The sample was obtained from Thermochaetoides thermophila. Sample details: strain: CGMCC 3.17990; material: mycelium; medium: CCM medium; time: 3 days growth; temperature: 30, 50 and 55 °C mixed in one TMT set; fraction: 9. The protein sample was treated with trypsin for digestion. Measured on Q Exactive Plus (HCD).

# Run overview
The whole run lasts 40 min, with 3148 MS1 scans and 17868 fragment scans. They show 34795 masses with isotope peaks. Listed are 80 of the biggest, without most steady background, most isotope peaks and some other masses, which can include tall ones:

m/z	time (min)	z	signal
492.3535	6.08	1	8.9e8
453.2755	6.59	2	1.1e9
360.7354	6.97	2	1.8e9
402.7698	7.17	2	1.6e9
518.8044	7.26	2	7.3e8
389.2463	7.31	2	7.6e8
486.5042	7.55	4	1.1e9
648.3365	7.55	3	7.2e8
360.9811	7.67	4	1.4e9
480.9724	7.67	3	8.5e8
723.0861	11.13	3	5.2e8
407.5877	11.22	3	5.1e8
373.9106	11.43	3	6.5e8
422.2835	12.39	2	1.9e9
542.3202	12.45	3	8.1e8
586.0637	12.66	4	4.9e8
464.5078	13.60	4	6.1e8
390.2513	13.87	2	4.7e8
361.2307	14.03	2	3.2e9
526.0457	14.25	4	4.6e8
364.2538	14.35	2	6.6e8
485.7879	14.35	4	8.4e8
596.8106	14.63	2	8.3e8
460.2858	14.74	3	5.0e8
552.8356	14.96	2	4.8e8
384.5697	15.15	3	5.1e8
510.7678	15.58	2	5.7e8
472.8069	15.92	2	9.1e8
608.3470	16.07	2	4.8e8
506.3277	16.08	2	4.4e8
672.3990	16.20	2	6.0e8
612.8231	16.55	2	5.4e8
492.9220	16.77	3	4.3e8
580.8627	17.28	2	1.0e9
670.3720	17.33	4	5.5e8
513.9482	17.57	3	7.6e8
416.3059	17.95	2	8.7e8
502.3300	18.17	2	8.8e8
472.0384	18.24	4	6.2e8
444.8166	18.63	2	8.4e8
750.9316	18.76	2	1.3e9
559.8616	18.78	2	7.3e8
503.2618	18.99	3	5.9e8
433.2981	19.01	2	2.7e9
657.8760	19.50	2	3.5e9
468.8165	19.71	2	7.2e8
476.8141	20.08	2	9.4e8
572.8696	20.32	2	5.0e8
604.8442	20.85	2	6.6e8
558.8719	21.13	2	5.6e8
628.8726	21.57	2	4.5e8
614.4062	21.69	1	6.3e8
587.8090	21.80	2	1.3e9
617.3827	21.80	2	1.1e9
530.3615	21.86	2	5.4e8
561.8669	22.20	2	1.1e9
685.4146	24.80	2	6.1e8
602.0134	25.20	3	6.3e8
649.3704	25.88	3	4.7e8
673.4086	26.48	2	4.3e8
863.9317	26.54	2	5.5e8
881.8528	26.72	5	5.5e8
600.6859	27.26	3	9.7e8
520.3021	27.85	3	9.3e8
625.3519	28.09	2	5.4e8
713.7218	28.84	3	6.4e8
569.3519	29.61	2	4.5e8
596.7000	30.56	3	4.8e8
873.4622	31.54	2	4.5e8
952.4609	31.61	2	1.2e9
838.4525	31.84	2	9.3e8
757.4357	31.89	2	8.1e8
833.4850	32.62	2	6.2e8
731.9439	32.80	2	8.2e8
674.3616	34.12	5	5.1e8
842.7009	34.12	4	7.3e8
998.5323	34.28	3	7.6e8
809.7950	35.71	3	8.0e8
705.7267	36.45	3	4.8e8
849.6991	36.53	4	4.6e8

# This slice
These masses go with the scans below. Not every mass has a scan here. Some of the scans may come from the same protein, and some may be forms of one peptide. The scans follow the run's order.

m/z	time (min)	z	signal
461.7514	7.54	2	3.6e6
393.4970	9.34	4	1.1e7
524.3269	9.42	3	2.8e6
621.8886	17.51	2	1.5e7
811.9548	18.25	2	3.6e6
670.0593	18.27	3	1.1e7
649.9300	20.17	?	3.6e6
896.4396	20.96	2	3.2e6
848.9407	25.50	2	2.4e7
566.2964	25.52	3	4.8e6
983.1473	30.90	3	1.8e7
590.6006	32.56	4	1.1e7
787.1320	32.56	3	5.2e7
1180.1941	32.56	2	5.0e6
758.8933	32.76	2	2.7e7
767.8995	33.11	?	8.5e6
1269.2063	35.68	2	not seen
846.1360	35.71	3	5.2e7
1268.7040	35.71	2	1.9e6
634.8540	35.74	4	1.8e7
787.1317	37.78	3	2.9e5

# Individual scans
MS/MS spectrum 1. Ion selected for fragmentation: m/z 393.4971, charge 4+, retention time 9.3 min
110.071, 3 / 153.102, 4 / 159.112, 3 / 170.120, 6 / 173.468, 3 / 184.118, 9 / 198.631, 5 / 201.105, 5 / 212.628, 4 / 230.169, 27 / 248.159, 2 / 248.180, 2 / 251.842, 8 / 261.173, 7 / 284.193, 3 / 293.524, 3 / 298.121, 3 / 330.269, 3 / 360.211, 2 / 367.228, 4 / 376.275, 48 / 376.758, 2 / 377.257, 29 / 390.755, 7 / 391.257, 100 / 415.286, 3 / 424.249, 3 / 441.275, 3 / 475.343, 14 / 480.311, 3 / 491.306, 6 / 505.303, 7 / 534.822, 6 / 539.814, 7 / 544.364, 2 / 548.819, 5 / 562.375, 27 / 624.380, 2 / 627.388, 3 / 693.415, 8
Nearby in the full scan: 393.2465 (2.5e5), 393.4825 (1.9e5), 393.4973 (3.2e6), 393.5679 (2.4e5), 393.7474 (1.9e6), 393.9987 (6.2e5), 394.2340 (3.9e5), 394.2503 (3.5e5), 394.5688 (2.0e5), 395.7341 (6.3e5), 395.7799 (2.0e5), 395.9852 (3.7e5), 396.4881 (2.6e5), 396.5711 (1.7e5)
Shortlist:
1. [TMT6plex]-HGK[TMT6plex]PMSVK[TMT6plex] | 0.99
Protein: Putative proteasome protein (CTHT_0010260, G0S0J7, Chaetomium thermophilum)
Labelled peaks: H immonium (110.071); b1^2 (184.118); b2^2 (212.628); tag ion (230.169); b3^3 (261.173); b4^3 (293.524); b1 (367.228); y1 (376.275); b3^2 (391.257); internal-GK[TMT6plex] (415.286); b2 (424.249); y2 (475.343); b5^2 (505.303); b6-18^2 (539.814); y3-18 (544.364); b6^2 (548.819); y3 (562.375); y4 (693.415)

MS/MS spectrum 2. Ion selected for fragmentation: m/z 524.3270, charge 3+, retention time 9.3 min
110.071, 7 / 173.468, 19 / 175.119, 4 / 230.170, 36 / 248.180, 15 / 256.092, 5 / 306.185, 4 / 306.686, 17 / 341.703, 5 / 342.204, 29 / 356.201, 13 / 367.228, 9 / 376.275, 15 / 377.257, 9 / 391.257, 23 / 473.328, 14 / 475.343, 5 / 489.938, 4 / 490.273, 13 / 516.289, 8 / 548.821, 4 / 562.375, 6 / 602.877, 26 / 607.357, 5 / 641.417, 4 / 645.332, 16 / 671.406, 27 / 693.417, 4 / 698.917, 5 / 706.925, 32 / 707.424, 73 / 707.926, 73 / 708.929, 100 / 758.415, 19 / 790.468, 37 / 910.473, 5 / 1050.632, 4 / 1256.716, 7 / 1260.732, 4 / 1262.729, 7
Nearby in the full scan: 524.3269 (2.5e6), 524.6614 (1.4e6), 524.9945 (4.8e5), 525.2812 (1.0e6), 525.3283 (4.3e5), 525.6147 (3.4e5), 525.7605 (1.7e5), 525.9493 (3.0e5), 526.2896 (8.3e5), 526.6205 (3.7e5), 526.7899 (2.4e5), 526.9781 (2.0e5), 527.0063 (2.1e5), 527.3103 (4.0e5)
Same neutral mass as scan 1, at another charge and at about the same time. Recurring here: scan 1's b1, b3^2, b6^2, y1, y2, y3 and y4.
Shortlist:
1. [TMT6plex]-HGK[TMT6plex]PMSVK[TMT6plex] | 0.99
Protein: Putative proteasome protein (CTHT_0010260, G0S0J7, Chaetomium thermophilum)
Labelled peaks: H immonium (110.071); tag ion (230.170); b1 (367.228); y1 (376.275); b3^2 (391.257); y2 (475.343); b6^2 (548.821); y3 (562.375); y7^2 (602.877); y4 (693.417); y5 (790.468)

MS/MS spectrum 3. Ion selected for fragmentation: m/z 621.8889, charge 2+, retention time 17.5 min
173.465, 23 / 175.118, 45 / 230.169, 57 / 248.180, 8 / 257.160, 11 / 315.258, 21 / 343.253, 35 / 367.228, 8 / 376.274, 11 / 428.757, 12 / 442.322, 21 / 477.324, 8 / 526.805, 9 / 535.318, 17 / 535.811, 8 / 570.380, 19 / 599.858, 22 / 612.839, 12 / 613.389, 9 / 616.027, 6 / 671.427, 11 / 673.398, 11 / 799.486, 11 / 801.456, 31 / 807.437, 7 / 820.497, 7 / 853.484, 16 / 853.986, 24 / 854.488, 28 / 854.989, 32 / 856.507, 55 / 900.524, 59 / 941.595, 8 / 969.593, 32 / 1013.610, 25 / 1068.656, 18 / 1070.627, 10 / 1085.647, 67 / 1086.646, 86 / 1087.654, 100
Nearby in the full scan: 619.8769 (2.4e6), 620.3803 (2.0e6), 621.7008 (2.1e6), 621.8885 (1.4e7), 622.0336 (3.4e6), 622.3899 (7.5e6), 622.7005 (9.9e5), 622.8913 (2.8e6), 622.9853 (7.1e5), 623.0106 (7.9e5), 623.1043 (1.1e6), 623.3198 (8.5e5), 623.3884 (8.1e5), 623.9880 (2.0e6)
Shortlist:
1. [TMT6plex]-LVQTQGIVR | 0.99
Protein: Kinesin-like protein (CTHT_0034320, G0S663, Chaetomium thermophilum)
Labelled peaks: y1 (175.118); tag ion (230.169); y2-17 (257.160); a1 (315.258); b1 (343.253); b2 (442.322); b3 (570.380); b4 (671.427); y6 (673.398); b5 (799.486); y7 (801.456); b6 (856.507); y8 (900.524); a7 (941.595); b7 (969.593); b8 (1068.656)

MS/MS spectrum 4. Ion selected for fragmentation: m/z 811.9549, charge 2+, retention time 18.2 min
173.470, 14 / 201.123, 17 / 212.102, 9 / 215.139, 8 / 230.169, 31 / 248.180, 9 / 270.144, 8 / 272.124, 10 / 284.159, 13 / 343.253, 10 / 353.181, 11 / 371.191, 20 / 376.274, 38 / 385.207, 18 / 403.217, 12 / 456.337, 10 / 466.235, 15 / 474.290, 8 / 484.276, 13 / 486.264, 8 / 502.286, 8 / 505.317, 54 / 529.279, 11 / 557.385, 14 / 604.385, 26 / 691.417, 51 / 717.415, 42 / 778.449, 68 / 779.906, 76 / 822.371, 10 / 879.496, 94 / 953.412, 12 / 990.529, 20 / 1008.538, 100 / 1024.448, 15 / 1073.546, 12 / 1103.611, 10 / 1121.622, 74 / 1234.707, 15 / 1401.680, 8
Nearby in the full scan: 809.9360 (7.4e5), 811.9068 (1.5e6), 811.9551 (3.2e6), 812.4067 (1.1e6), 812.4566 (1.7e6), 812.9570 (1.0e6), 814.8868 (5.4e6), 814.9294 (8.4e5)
Shortlist:
1. VTSTLLETSSVEK[TMT6plex] | 0.99
Protein: Proteasome alpha-type subunits domain-containing protein (CTHT_0029600, G0S8E5, Chaetomium thermophilum)
Labelled peaks: b2 (201.123); internal-TL (215.139); tag ion (230.169); b3-18 (270.144); b4-18 (371.191); y1 (376.274); internal-TSTL (403.217); a5 (474.290); b5-18 (484.276); b5 (502.286); y2 (505.317); y3 (604.385); y4 (691.417); y5 (778.449); y6 (879.496); y7-18 (990.529); y7 (1008.538); y8-18 (1103.611); y8 (1121.622); y9 (1234.707)

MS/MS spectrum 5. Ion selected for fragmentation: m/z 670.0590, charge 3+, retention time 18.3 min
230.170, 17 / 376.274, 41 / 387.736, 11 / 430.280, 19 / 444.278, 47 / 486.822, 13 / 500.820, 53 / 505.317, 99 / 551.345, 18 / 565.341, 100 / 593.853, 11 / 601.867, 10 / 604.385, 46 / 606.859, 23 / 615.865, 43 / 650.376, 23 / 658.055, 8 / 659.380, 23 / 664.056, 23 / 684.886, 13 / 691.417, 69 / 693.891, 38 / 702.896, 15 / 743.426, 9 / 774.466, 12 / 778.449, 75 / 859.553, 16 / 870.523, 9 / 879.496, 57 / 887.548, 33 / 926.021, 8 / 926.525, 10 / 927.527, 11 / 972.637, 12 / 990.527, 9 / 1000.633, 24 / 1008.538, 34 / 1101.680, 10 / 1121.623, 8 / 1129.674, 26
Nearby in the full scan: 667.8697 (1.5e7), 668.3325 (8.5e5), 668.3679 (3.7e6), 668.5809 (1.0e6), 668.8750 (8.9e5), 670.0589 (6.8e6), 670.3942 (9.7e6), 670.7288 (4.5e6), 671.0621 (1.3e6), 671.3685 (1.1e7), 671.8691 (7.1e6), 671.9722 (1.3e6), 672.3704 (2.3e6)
Compared with scan 4, this peptide measures about 385.26 Da heavier. The peaks in common include that scan's y1, y2, y3, y4, y5, y6, y7 and y8. Shifted by that mass: that scan's b5 to 887.548 (b6 here).
Shortlist:
1. [TMT6plex]-RVTSTLLETSSVEK[TMT6plex] | 0.99
Protein: Proteasome alpha-type subunits domain-containing protein (CTHT_0029600, G0S8E5, Chaetomium thermophilum)
Labelled peaks: tag ion (230.170); y1 (376.274); b5^2 (387.736); b6^2 (444.278); b7^2 (500.820); y2 (505.317); b8^2 (565.341); y3 (604.385); b9-18^2 (606.859); b9^2 (615.865); b10-18^2 (650.376); b10^2 (659.380); parent-18^3 (664.056); y4 (691.417); b11-18^2 (693.891); b11^2 (702.896); b12-18^2 (743.426); b5 (774.466); y5 (778.449); a6 (859.553); b6-17 (870.523); y6 (879.496); b6 (887.548); a7 (972.637); y7-18 (990.527); b7 (1000.633); y7 (1008.538); a8 (1101.680); y8 (1121.623); b8 (1129.674)

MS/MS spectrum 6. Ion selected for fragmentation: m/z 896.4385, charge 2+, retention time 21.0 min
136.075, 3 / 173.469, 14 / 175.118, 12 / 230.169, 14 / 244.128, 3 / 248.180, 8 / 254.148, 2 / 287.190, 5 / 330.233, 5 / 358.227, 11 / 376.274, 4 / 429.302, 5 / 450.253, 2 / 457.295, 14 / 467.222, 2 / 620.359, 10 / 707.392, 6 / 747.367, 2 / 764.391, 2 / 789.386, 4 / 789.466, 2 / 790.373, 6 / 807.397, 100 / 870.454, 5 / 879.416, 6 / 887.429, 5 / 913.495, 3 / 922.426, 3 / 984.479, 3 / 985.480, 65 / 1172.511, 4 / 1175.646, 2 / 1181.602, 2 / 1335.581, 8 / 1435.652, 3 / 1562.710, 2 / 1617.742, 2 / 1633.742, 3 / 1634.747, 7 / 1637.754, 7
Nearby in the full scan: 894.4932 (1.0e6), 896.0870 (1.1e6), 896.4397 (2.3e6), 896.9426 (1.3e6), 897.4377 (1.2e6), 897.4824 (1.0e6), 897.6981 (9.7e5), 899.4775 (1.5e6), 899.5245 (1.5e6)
Shortlist:
1. [TMT6plex]-GAVYSYDPVGSYER | 0.99
Protein: Putative proteasome protein (CTHT_0010260, G0S0J7, Chaetomium thermophilum)
Labelled peaks: Y immonium (136.075); y1 (175.118); tag ion (230.169); internal-VGS (244.128); internal-PVG (254.148); b1 (287.190); a2 (330.233); b2 (358.227); a3 (429.302); b3 (457.295); y3 (467.222); b4 (620.359); b5 (707.392); y7-18 (789.386); y7-17 (790.373); y7 (807.397); b6 (870.454); parent-18^2 (887.429); y8 (922.426); b7 (985.480); y10 (1172.511); b9 (1181.602); y11 (1335.581)

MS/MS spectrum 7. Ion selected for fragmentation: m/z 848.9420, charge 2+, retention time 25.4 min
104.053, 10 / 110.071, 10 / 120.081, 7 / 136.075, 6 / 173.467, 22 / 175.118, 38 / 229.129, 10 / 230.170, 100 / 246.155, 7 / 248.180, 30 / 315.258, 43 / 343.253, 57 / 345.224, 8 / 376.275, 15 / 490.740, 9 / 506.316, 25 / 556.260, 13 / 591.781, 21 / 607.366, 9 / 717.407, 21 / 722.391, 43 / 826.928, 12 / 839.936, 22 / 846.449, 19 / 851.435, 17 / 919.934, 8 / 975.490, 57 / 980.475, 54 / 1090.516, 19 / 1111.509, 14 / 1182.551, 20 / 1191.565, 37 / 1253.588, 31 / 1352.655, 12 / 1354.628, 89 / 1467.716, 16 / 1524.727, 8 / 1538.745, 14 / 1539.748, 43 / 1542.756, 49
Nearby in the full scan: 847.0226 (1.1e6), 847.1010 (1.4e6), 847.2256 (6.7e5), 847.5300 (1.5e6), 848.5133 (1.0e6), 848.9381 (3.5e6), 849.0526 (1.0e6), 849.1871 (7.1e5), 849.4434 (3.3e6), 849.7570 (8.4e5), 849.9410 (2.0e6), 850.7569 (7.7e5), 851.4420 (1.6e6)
Shortlist:
1. [TMT6plex]-IYTDEEMAAVVAR | 0.99
Protein: Proteasome alpha-type subunits domain-containing protein (CTHT_0029600, G0S8E5, Chaetomium thermophilum)
Labelled peaks: M immonium (104.053); Y immonium (136.075); y1 (175.118); y2-17 (229.129); tag ion (230.170); y2 (246.155); a1 (315.258); b1 (343.253); y3 (345.224); b2 (506.316); b3 (607.366); y7 (717.407); b4 (722.391); parent-18^2 (839.936); y8 (846.449); b5 (851.435); y9 (975.490); b6 (980.475); y10 (1090.516); b7 (1111.509); b8 (1182.551); y11 (1191.565); b9 (1253.588); b10 (1352.655); y12 (1354.628)

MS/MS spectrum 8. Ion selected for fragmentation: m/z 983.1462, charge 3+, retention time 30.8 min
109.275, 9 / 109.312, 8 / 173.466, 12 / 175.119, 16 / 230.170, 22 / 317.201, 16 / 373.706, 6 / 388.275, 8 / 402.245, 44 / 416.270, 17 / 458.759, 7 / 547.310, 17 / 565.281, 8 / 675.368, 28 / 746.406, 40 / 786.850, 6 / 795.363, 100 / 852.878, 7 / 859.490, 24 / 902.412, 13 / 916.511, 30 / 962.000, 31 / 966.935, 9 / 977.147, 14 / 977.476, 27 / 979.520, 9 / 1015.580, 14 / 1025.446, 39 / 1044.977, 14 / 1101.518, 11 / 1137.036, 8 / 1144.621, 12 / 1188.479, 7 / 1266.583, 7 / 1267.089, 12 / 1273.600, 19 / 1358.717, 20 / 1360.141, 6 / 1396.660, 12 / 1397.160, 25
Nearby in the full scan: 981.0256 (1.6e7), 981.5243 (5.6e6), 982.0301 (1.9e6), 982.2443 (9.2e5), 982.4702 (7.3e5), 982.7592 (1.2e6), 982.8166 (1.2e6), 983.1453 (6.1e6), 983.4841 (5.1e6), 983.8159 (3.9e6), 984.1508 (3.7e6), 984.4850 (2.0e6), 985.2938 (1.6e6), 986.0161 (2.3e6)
Shortlist: not identified

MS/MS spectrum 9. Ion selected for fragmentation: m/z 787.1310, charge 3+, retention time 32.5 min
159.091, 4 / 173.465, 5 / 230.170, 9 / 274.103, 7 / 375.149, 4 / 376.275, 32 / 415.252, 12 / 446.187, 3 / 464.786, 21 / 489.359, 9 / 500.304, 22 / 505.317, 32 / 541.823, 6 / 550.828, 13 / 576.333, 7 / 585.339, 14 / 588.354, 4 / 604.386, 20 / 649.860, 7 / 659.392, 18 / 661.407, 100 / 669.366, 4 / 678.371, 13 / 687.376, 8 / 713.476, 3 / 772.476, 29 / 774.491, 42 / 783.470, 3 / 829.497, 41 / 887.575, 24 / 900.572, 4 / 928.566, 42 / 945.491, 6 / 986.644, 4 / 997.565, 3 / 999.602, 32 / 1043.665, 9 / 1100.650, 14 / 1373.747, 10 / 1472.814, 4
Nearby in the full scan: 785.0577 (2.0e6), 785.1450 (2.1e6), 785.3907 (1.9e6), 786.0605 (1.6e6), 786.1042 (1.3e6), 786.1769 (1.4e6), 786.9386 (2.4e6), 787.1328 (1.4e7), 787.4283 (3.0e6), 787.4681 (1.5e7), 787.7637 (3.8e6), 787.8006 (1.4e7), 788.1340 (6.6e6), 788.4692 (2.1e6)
Shortlist:
1. [TMT6plex]-LGSTAIGVATSEGVILGVEK[TMT6plex] | 0.99
Protein: Proteasome alpha-type subunits domain-containing protein (CTHT_0029600, G0S8E5, Chaetomium thermophilum)
Labelled peaks: tag ion (230.170); internal-SEG (274.103); internal-TSEG (375.149); y1 (376.275); y2 (505.317); b4 (588.354); y3 (604.386); b5 (659.392); y4 (661.407); b6 (772.476); y5 (774.491); b7 (829.497); y6 (887.575); a8 (900.572); b8 (928.566); y7 (986.644); b9 (999.602); y8 (1043.665); b10 (1100.650); b13 (1373.747); b14 (1472.814)

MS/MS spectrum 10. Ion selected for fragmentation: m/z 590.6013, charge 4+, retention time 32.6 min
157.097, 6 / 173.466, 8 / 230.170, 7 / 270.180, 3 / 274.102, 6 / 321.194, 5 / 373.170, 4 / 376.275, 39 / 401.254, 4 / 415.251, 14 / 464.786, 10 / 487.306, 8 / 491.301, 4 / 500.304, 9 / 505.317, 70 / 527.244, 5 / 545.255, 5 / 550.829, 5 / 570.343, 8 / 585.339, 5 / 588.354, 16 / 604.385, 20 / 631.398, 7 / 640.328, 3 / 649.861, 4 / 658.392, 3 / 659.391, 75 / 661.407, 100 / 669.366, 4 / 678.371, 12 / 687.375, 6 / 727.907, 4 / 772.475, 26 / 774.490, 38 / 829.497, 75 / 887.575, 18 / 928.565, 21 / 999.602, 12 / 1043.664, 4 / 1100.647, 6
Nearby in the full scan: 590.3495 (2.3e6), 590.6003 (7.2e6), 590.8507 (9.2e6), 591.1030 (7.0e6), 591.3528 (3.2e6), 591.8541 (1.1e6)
Same neutral mass as scan 9, in a different charge state and at about the same time. Recurring here: scan 9's b10, y1, y2, y3, y4, y5, y6 and y8.
Shortlist:
1. [TMT6plex]-LGSTAIGVATSEGVILGVEK[TMT6plex] | 0.99
Protein: Proteasome alpha-type subunits domain-containing protein (CTHT_0029600, G0S8E5, Chaetomium thermophilum)
Labelled peaks: internal-GV (157.097); tag ion (230.170); internal-IGV (270.180); internal-SEG (274.102); internal-SEGV (373.170); y1 (376.275); b3 (487.306); y2 (505.317); b4-18 (570.343); b4 (588.354); y3 (604.385); a5 (631.398); b5 (659.391); y4 (661.407); b6 (772.475); y5 (774.490); b7 (829.497); y6 (887.575); b8 (928.565); b9 (999.602); y8 (1043.664); b10 (1100.647)

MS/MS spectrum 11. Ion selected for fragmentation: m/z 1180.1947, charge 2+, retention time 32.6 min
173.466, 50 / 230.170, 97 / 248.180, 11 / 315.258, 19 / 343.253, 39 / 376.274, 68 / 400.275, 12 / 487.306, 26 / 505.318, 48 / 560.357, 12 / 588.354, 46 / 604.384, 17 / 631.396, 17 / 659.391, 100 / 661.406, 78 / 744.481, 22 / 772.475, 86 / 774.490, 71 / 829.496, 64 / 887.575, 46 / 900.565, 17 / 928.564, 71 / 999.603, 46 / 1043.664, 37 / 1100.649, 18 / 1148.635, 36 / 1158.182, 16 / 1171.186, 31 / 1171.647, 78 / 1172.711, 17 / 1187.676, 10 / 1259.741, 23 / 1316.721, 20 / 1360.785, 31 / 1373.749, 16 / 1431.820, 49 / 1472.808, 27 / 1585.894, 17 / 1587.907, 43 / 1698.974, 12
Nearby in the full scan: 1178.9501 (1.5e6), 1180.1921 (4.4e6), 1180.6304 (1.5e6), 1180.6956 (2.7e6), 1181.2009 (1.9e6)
Same neutral mass as scan 10, at another charge and at about the same time. Recurring here: that scan's b10, y1, y2, y3, y4, y5, y6 and y8.
Shortlist:
1. [TMT6plex]-LGSTAIGVATSEGVILGVEK[TMT6plex] | 0.99
Protein: Proteasome alpha-type subunits domain-containing protein (CTHT_0029600, G0S8E5, Chaetomium thermophilum)
Labelled peaks: tag ion (230.170); a1 (315.258); b1 (343.253); y1 (376.274); b2 (400.275); b3 (487.306); y2 (505.318); a4 (560.357); b4 (588.354); y3 (604.384); a5 (631.396); b5 (659.391); y4 (661.406); a6 (744.481); b6 (772.475); y5 (774.490); b7 (829.496); y6 (887.575); a8 (900.565); b8 (928.564); b9 (999.603); y8 (1043.664); b10 (1100.649); parent-18^2 (1171.186); y9 (1172.711); b11 (1187.676); y10 (1259.741); b12 (1316.721); y11 (1360.785); b13 (1373.749); y12 (1431.820); b14 (1472.808); b15 (1585.894); y14 (1587.907); b16 (1698.974)

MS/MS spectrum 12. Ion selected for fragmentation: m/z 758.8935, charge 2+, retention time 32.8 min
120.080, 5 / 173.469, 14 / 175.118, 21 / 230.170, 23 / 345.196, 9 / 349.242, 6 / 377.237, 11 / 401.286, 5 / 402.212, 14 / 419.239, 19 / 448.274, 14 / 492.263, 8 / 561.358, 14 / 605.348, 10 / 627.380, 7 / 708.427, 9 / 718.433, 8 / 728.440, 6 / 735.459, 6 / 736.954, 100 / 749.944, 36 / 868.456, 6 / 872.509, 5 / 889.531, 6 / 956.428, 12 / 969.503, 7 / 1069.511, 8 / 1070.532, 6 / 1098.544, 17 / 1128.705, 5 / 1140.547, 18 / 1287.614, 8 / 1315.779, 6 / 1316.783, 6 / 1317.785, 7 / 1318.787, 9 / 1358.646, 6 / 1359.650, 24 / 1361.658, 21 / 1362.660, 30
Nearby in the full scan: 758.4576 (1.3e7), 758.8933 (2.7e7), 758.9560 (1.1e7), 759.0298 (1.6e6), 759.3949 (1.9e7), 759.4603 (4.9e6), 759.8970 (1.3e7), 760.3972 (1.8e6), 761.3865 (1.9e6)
Shortlist:
1. [TMT6plex]-FAIFC[Carbamidomethyl]TEPFR | 0.99
Protein: Cation-transporting ATPase-like protein (CTHT_0032200, G0S4Z4, Chaetomium thermophilum)
Labelled peaks: F immonium (120.080); y1 (175.118); tag ion (230.170); a1 (349.242); b1 (377.237); y3-17 (402.212); y3 (419.239); b2 (448.274); b3 (561.358); b4 (708.427); b5 (868.456); y7 (956.428); b6 (969.503); y8 (1069.511); b7 (1098.544); y9 (1140.547)

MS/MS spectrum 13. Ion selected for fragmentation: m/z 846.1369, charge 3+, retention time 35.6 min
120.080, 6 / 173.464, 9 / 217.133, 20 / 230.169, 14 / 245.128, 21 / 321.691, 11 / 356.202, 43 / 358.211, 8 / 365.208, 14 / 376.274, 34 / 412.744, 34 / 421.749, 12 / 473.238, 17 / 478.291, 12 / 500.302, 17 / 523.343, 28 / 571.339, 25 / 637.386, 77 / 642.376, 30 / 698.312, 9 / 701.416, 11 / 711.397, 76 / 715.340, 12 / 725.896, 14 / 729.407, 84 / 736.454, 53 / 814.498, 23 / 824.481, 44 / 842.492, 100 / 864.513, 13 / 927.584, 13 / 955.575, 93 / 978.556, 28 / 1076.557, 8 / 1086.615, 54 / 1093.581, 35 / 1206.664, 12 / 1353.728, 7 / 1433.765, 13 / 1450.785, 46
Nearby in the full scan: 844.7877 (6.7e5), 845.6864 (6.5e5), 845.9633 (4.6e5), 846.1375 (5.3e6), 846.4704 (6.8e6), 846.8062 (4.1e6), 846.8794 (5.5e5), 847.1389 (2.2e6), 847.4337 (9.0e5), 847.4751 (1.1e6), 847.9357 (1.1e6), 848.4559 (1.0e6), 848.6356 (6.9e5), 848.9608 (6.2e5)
Shortlist:
1. [TMT6plex]-AAGAAASLIMPFLDNQVNFK[TMT6plex] | 0.99
Protein: Putative proteasome protein (CTHT_0010260, G0S0J7, Chaetomium thermophilum)
Labelled peaks: F immonium (120.080); internal-PF-28 (217.133); tag ion (230.169); internal-PF (245.128); internal-PFL (358.211); y1 (376.274); internal-PFLD (473.238); b4 (500.302); y2 (523.343); b5 (571.339); y3 (637.386); b6 (642.376); a7 (701.416); b7-18 (711.397); internal-PFLDNQ (715.340); y10^2 (725.896); b7 (729.407); y4 (736.454); a8 (814.498); b8-18 (824.481); b8 (842.492); y5 (864.513); a9 (927.584); b9 (955.575); y6 (978.556); y7-17 (1076.557); b10 (1086.615); y7 (1093.581); y8 (1206.664); y9 (1353.728); y10-17 (1433.765); y10 (1450.785)

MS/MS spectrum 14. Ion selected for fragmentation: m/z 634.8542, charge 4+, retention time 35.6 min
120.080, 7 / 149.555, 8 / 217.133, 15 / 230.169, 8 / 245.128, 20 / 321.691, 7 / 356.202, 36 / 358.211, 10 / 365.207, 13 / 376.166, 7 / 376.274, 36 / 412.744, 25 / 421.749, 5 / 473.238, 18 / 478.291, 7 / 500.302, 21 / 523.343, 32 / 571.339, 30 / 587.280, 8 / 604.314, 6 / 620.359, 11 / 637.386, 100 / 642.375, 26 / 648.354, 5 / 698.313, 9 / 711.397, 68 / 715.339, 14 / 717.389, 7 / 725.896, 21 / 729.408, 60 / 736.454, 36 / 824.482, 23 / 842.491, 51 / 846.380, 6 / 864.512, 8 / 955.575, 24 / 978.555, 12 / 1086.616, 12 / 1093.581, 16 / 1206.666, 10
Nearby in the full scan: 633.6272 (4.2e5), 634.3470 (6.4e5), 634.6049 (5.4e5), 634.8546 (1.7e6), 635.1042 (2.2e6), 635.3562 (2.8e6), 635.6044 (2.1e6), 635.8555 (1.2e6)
Same neutral mass as scan 13, in a different charge state and at about the same time. The peaks in common include scan 13's y2, y3, y4, y5, y6, y7, y8 and y10^2.
Shortlist:
1. [TMT6plex]-AAGAAASLIMPFLDNQVNFK[TMT6plex] | 0.99
Protein: Putative proteasome protein (CTHT_0010260, G0S0J7, Chaetomium thermophilum)
Labelled peaks: F immonium (120.080); internal-PF-28 (217.133); tag ion (230.169); internal-PF (245.128); internal-PFL (358.211); internal-MPF (376.166); y1 (376.274); internal-PFLD (473.238); b4 (500.302); y2 (523.343); b5 (571.339); internal-PFLDN (587.280); y3-17 (620.359); y3 (637.386); b6 (642.375); b7-18 (711.397); internal-PFLDNQ (715.339); y10-17^2 (717.389); y10^2 (725.896); b7 (729.408); y4 (736.454); b8-18 (824.482); b8 (842.491); y5 (864.512); b9 (955.575); y6 (978.555); b10 (1086.616); y7 (1093.581); y8 (1206.666)

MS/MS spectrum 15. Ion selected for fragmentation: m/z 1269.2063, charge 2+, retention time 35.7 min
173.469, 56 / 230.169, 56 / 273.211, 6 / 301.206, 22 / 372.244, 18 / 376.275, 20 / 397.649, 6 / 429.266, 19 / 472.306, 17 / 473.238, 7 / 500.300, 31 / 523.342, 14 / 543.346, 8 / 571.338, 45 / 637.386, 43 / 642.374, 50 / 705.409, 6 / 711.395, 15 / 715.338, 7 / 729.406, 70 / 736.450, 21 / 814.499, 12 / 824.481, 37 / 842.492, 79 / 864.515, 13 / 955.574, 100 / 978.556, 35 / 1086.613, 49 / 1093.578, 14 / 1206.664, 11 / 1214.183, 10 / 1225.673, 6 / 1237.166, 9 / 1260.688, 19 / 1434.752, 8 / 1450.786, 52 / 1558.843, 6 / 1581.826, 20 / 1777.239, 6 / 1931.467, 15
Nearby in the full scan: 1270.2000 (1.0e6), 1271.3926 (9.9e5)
Shortlist:
1. [TMT6plex]-AAGAAASLIMPFLDNQVNFK[TMT6plex] selected as M+1 | 0.99
Protein: Putative proteasome protein (CTHT_0010260, G0S0J7, Chaetomium thermophilum)
Labelled peaks: tag ion (230.169); a1 (273.211); b1 (301.206); b2 (372.244); y1 (376.275); b3 (429.266); a4 (472.306); internal-PFLD (473.238); b4 (500.300); y2 (523.342); a5 (543.346); b5 (571.338); y3 (637.386); b6 (642.374); b7-18 (711.395); internal-PFLDNQ (715.338); b7 (729.406); y4 (736.450); a8 (814.499); b8-18 (824.481); b8 (842.492); y5 (864.515); b9 (955.574); y6 (978.556); b10 (1086.613); y7 (1093.578); y8 (1206.664); y10 (1450.786); b14 (1558.843); y11 (1581.826)

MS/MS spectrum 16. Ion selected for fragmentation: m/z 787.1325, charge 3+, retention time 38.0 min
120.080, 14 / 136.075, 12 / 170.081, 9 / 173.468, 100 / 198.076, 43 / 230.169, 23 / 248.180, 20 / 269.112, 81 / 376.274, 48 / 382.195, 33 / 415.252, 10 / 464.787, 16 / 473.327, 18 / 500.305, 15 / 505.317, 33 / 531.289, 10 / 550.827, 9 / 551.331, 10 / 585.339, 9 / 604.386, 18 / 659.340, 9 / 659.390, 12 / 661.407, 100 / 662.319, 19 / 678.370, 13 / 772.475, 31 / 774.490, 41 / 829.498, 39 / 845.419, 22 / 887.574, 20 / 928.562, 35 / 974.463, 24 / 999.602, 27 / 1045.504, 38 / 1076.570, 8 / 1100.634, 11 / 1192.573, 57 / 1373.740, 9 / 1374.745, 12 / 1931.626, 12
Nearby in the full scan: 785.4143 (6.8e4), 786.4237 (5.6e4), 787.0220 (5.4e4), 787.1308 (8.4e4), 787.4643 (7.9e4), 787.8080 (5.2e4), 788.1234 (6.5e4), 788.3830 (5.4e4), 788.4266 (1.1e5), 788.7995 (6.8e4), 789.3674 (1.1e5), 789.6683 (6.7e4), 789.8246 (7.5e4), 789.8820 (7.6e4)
The same neutral mass as scan 10, in a different charge state, but 5 min later. Shared peaks include scan 10's b8, b9, y1, y2, y3, y4, y5 and y6.
Shortlist:
1. [TMT6plex]-LGSTAIGVATSEGVILGVEK[TMT6plex] | 0.99
Protein: Proteasome alpha-type subunits domain-containing protein (CTHT_0029600, G0S8E5, Chaetomium thermophilum)
Labelled peaks: tag ion (230.169); y1 (376.274); y2 (505.317); y3 (604.386); b5 (659.390); y4 (661.407); b6 (772.475); y5 (774.490); b7 (829.498); y6 (887.574); b8 (928.562); b9 (999.602); b13 (1373.740); b13+i (1374.745)

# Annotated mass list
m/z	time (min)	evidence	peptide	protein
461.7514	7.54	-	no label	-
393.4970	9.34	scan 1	[TMT6plex]-HGK[TMT6plex]PMSVK[TMT6plex]	Putative proteasome protein (G0S0J7)
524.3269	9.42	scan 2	[TMT6plex]-HGK[TMT6plex]PMSVK[TMT6plex]	Putative proteasome protein (G0S0J7)
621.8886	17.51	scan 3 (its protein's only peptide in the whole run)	[TMT6plex]-LVQTQGIVR	Kinesin-like protein (G0S663) (rests on one peptide)
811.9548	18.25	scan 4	VTSTLLETSSVEK[TMT6plex]	Proteasome alpha-type subunits domain-containing protein (G0S8E5)
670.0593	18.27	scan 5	[TMT6plex]-RVTSTLLETSSVEK[TMT6plex]	Proteasome alpha-type subunits domain-containing protein (G0S8E5)
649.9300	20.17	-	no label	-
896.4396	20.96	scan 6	[TMT6plex]-GAVYSYDPVGSYER	Putative proteasome protein (G0S0J7)
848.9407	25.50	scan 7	[TMT6plex]-IYTDEEMAAVVAR	Proteasome alpha-type subunits domain-containing protein (G0S8E5)
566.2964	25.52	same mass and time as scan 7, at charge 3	[TMT6plex]-IYTDEEMAAVVAR	Proteasome alpha-type subunits domain-containing protein (G0S8E5)
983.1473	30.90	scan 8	no label	-
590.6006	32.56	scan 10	[TMT6plex]-LGSTAIGVATSEGVILGVEK[TMT6plex]	Proteasome alpha-type subunits domain-containing protein (G0S8E5)
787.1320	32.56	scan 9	[TMT6plex]-LGSTAIGVATSEGVILGVEK[TMT6plex]	Proteasome alpha-type subunits domain-containing protein (G0S8E5)
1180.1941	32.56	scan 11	[TMT6plex]-LGSTAIGVATSEGVILGVEK[TMT6plex]	Proteasome alpha-type subunits domain-containing protein (G0S8E5)
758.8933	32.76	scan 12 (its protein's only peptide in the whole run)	[TMT6plex]-FAIFC[Carbamidomethyl]TEPFR	Cation-transporting ATPase-like protein (G0S4Z4) (rests on one peptide)
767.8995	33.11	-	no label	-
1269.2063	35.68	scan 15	[TMT6plex]-AAGAAASLIMPFLDNQVNFK[TMT6plex] selected as M+1	Putative proteasome protein (G0S0J7)
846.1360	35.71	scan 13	[TMT6plex]-AAGAAASLIMPFLDNQVNFK[TMT6plex]	Putative proteasome protein (G0S0J7)
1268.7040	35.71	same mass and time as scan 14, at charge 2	[TMT6plex]-AAGAAASLIMPFLDNQVNFK[TMT6plex]	Putative proteasome protein (G0S0J7)
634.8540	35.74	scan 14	[TMT6plex]-AAGAAASLIMPFLDNQVNFK[TMT6plex]	Putative proteasome protein (G0S0J7)
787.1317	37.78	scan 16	[TMT6plex]-LGSTAIGVATSEGVILGVEK[TMT6plex]	Proteasome alpha-type subunits domain-containing protein (G0S8E5)

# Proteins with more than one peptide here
- Scans 1, 2, 6, 13, 14 and 15: 3 peptides of Putative proteasome protein (CTHT_0010260, G0S0J7, Chaetomium thermophilum). These scans cover residues 120-127, 160-173 and 178-197 of its 265 residues.
- Scans 4, 5, 7, 9, 10, 11 and 16: 4 peptides of Proteasome alpha-type subunits domain-containing protein (CTHT_0029600, G0S8E5, Chaetomium thermophilum). These scans cover residues 49-82 and 245-257 of its 261 residues.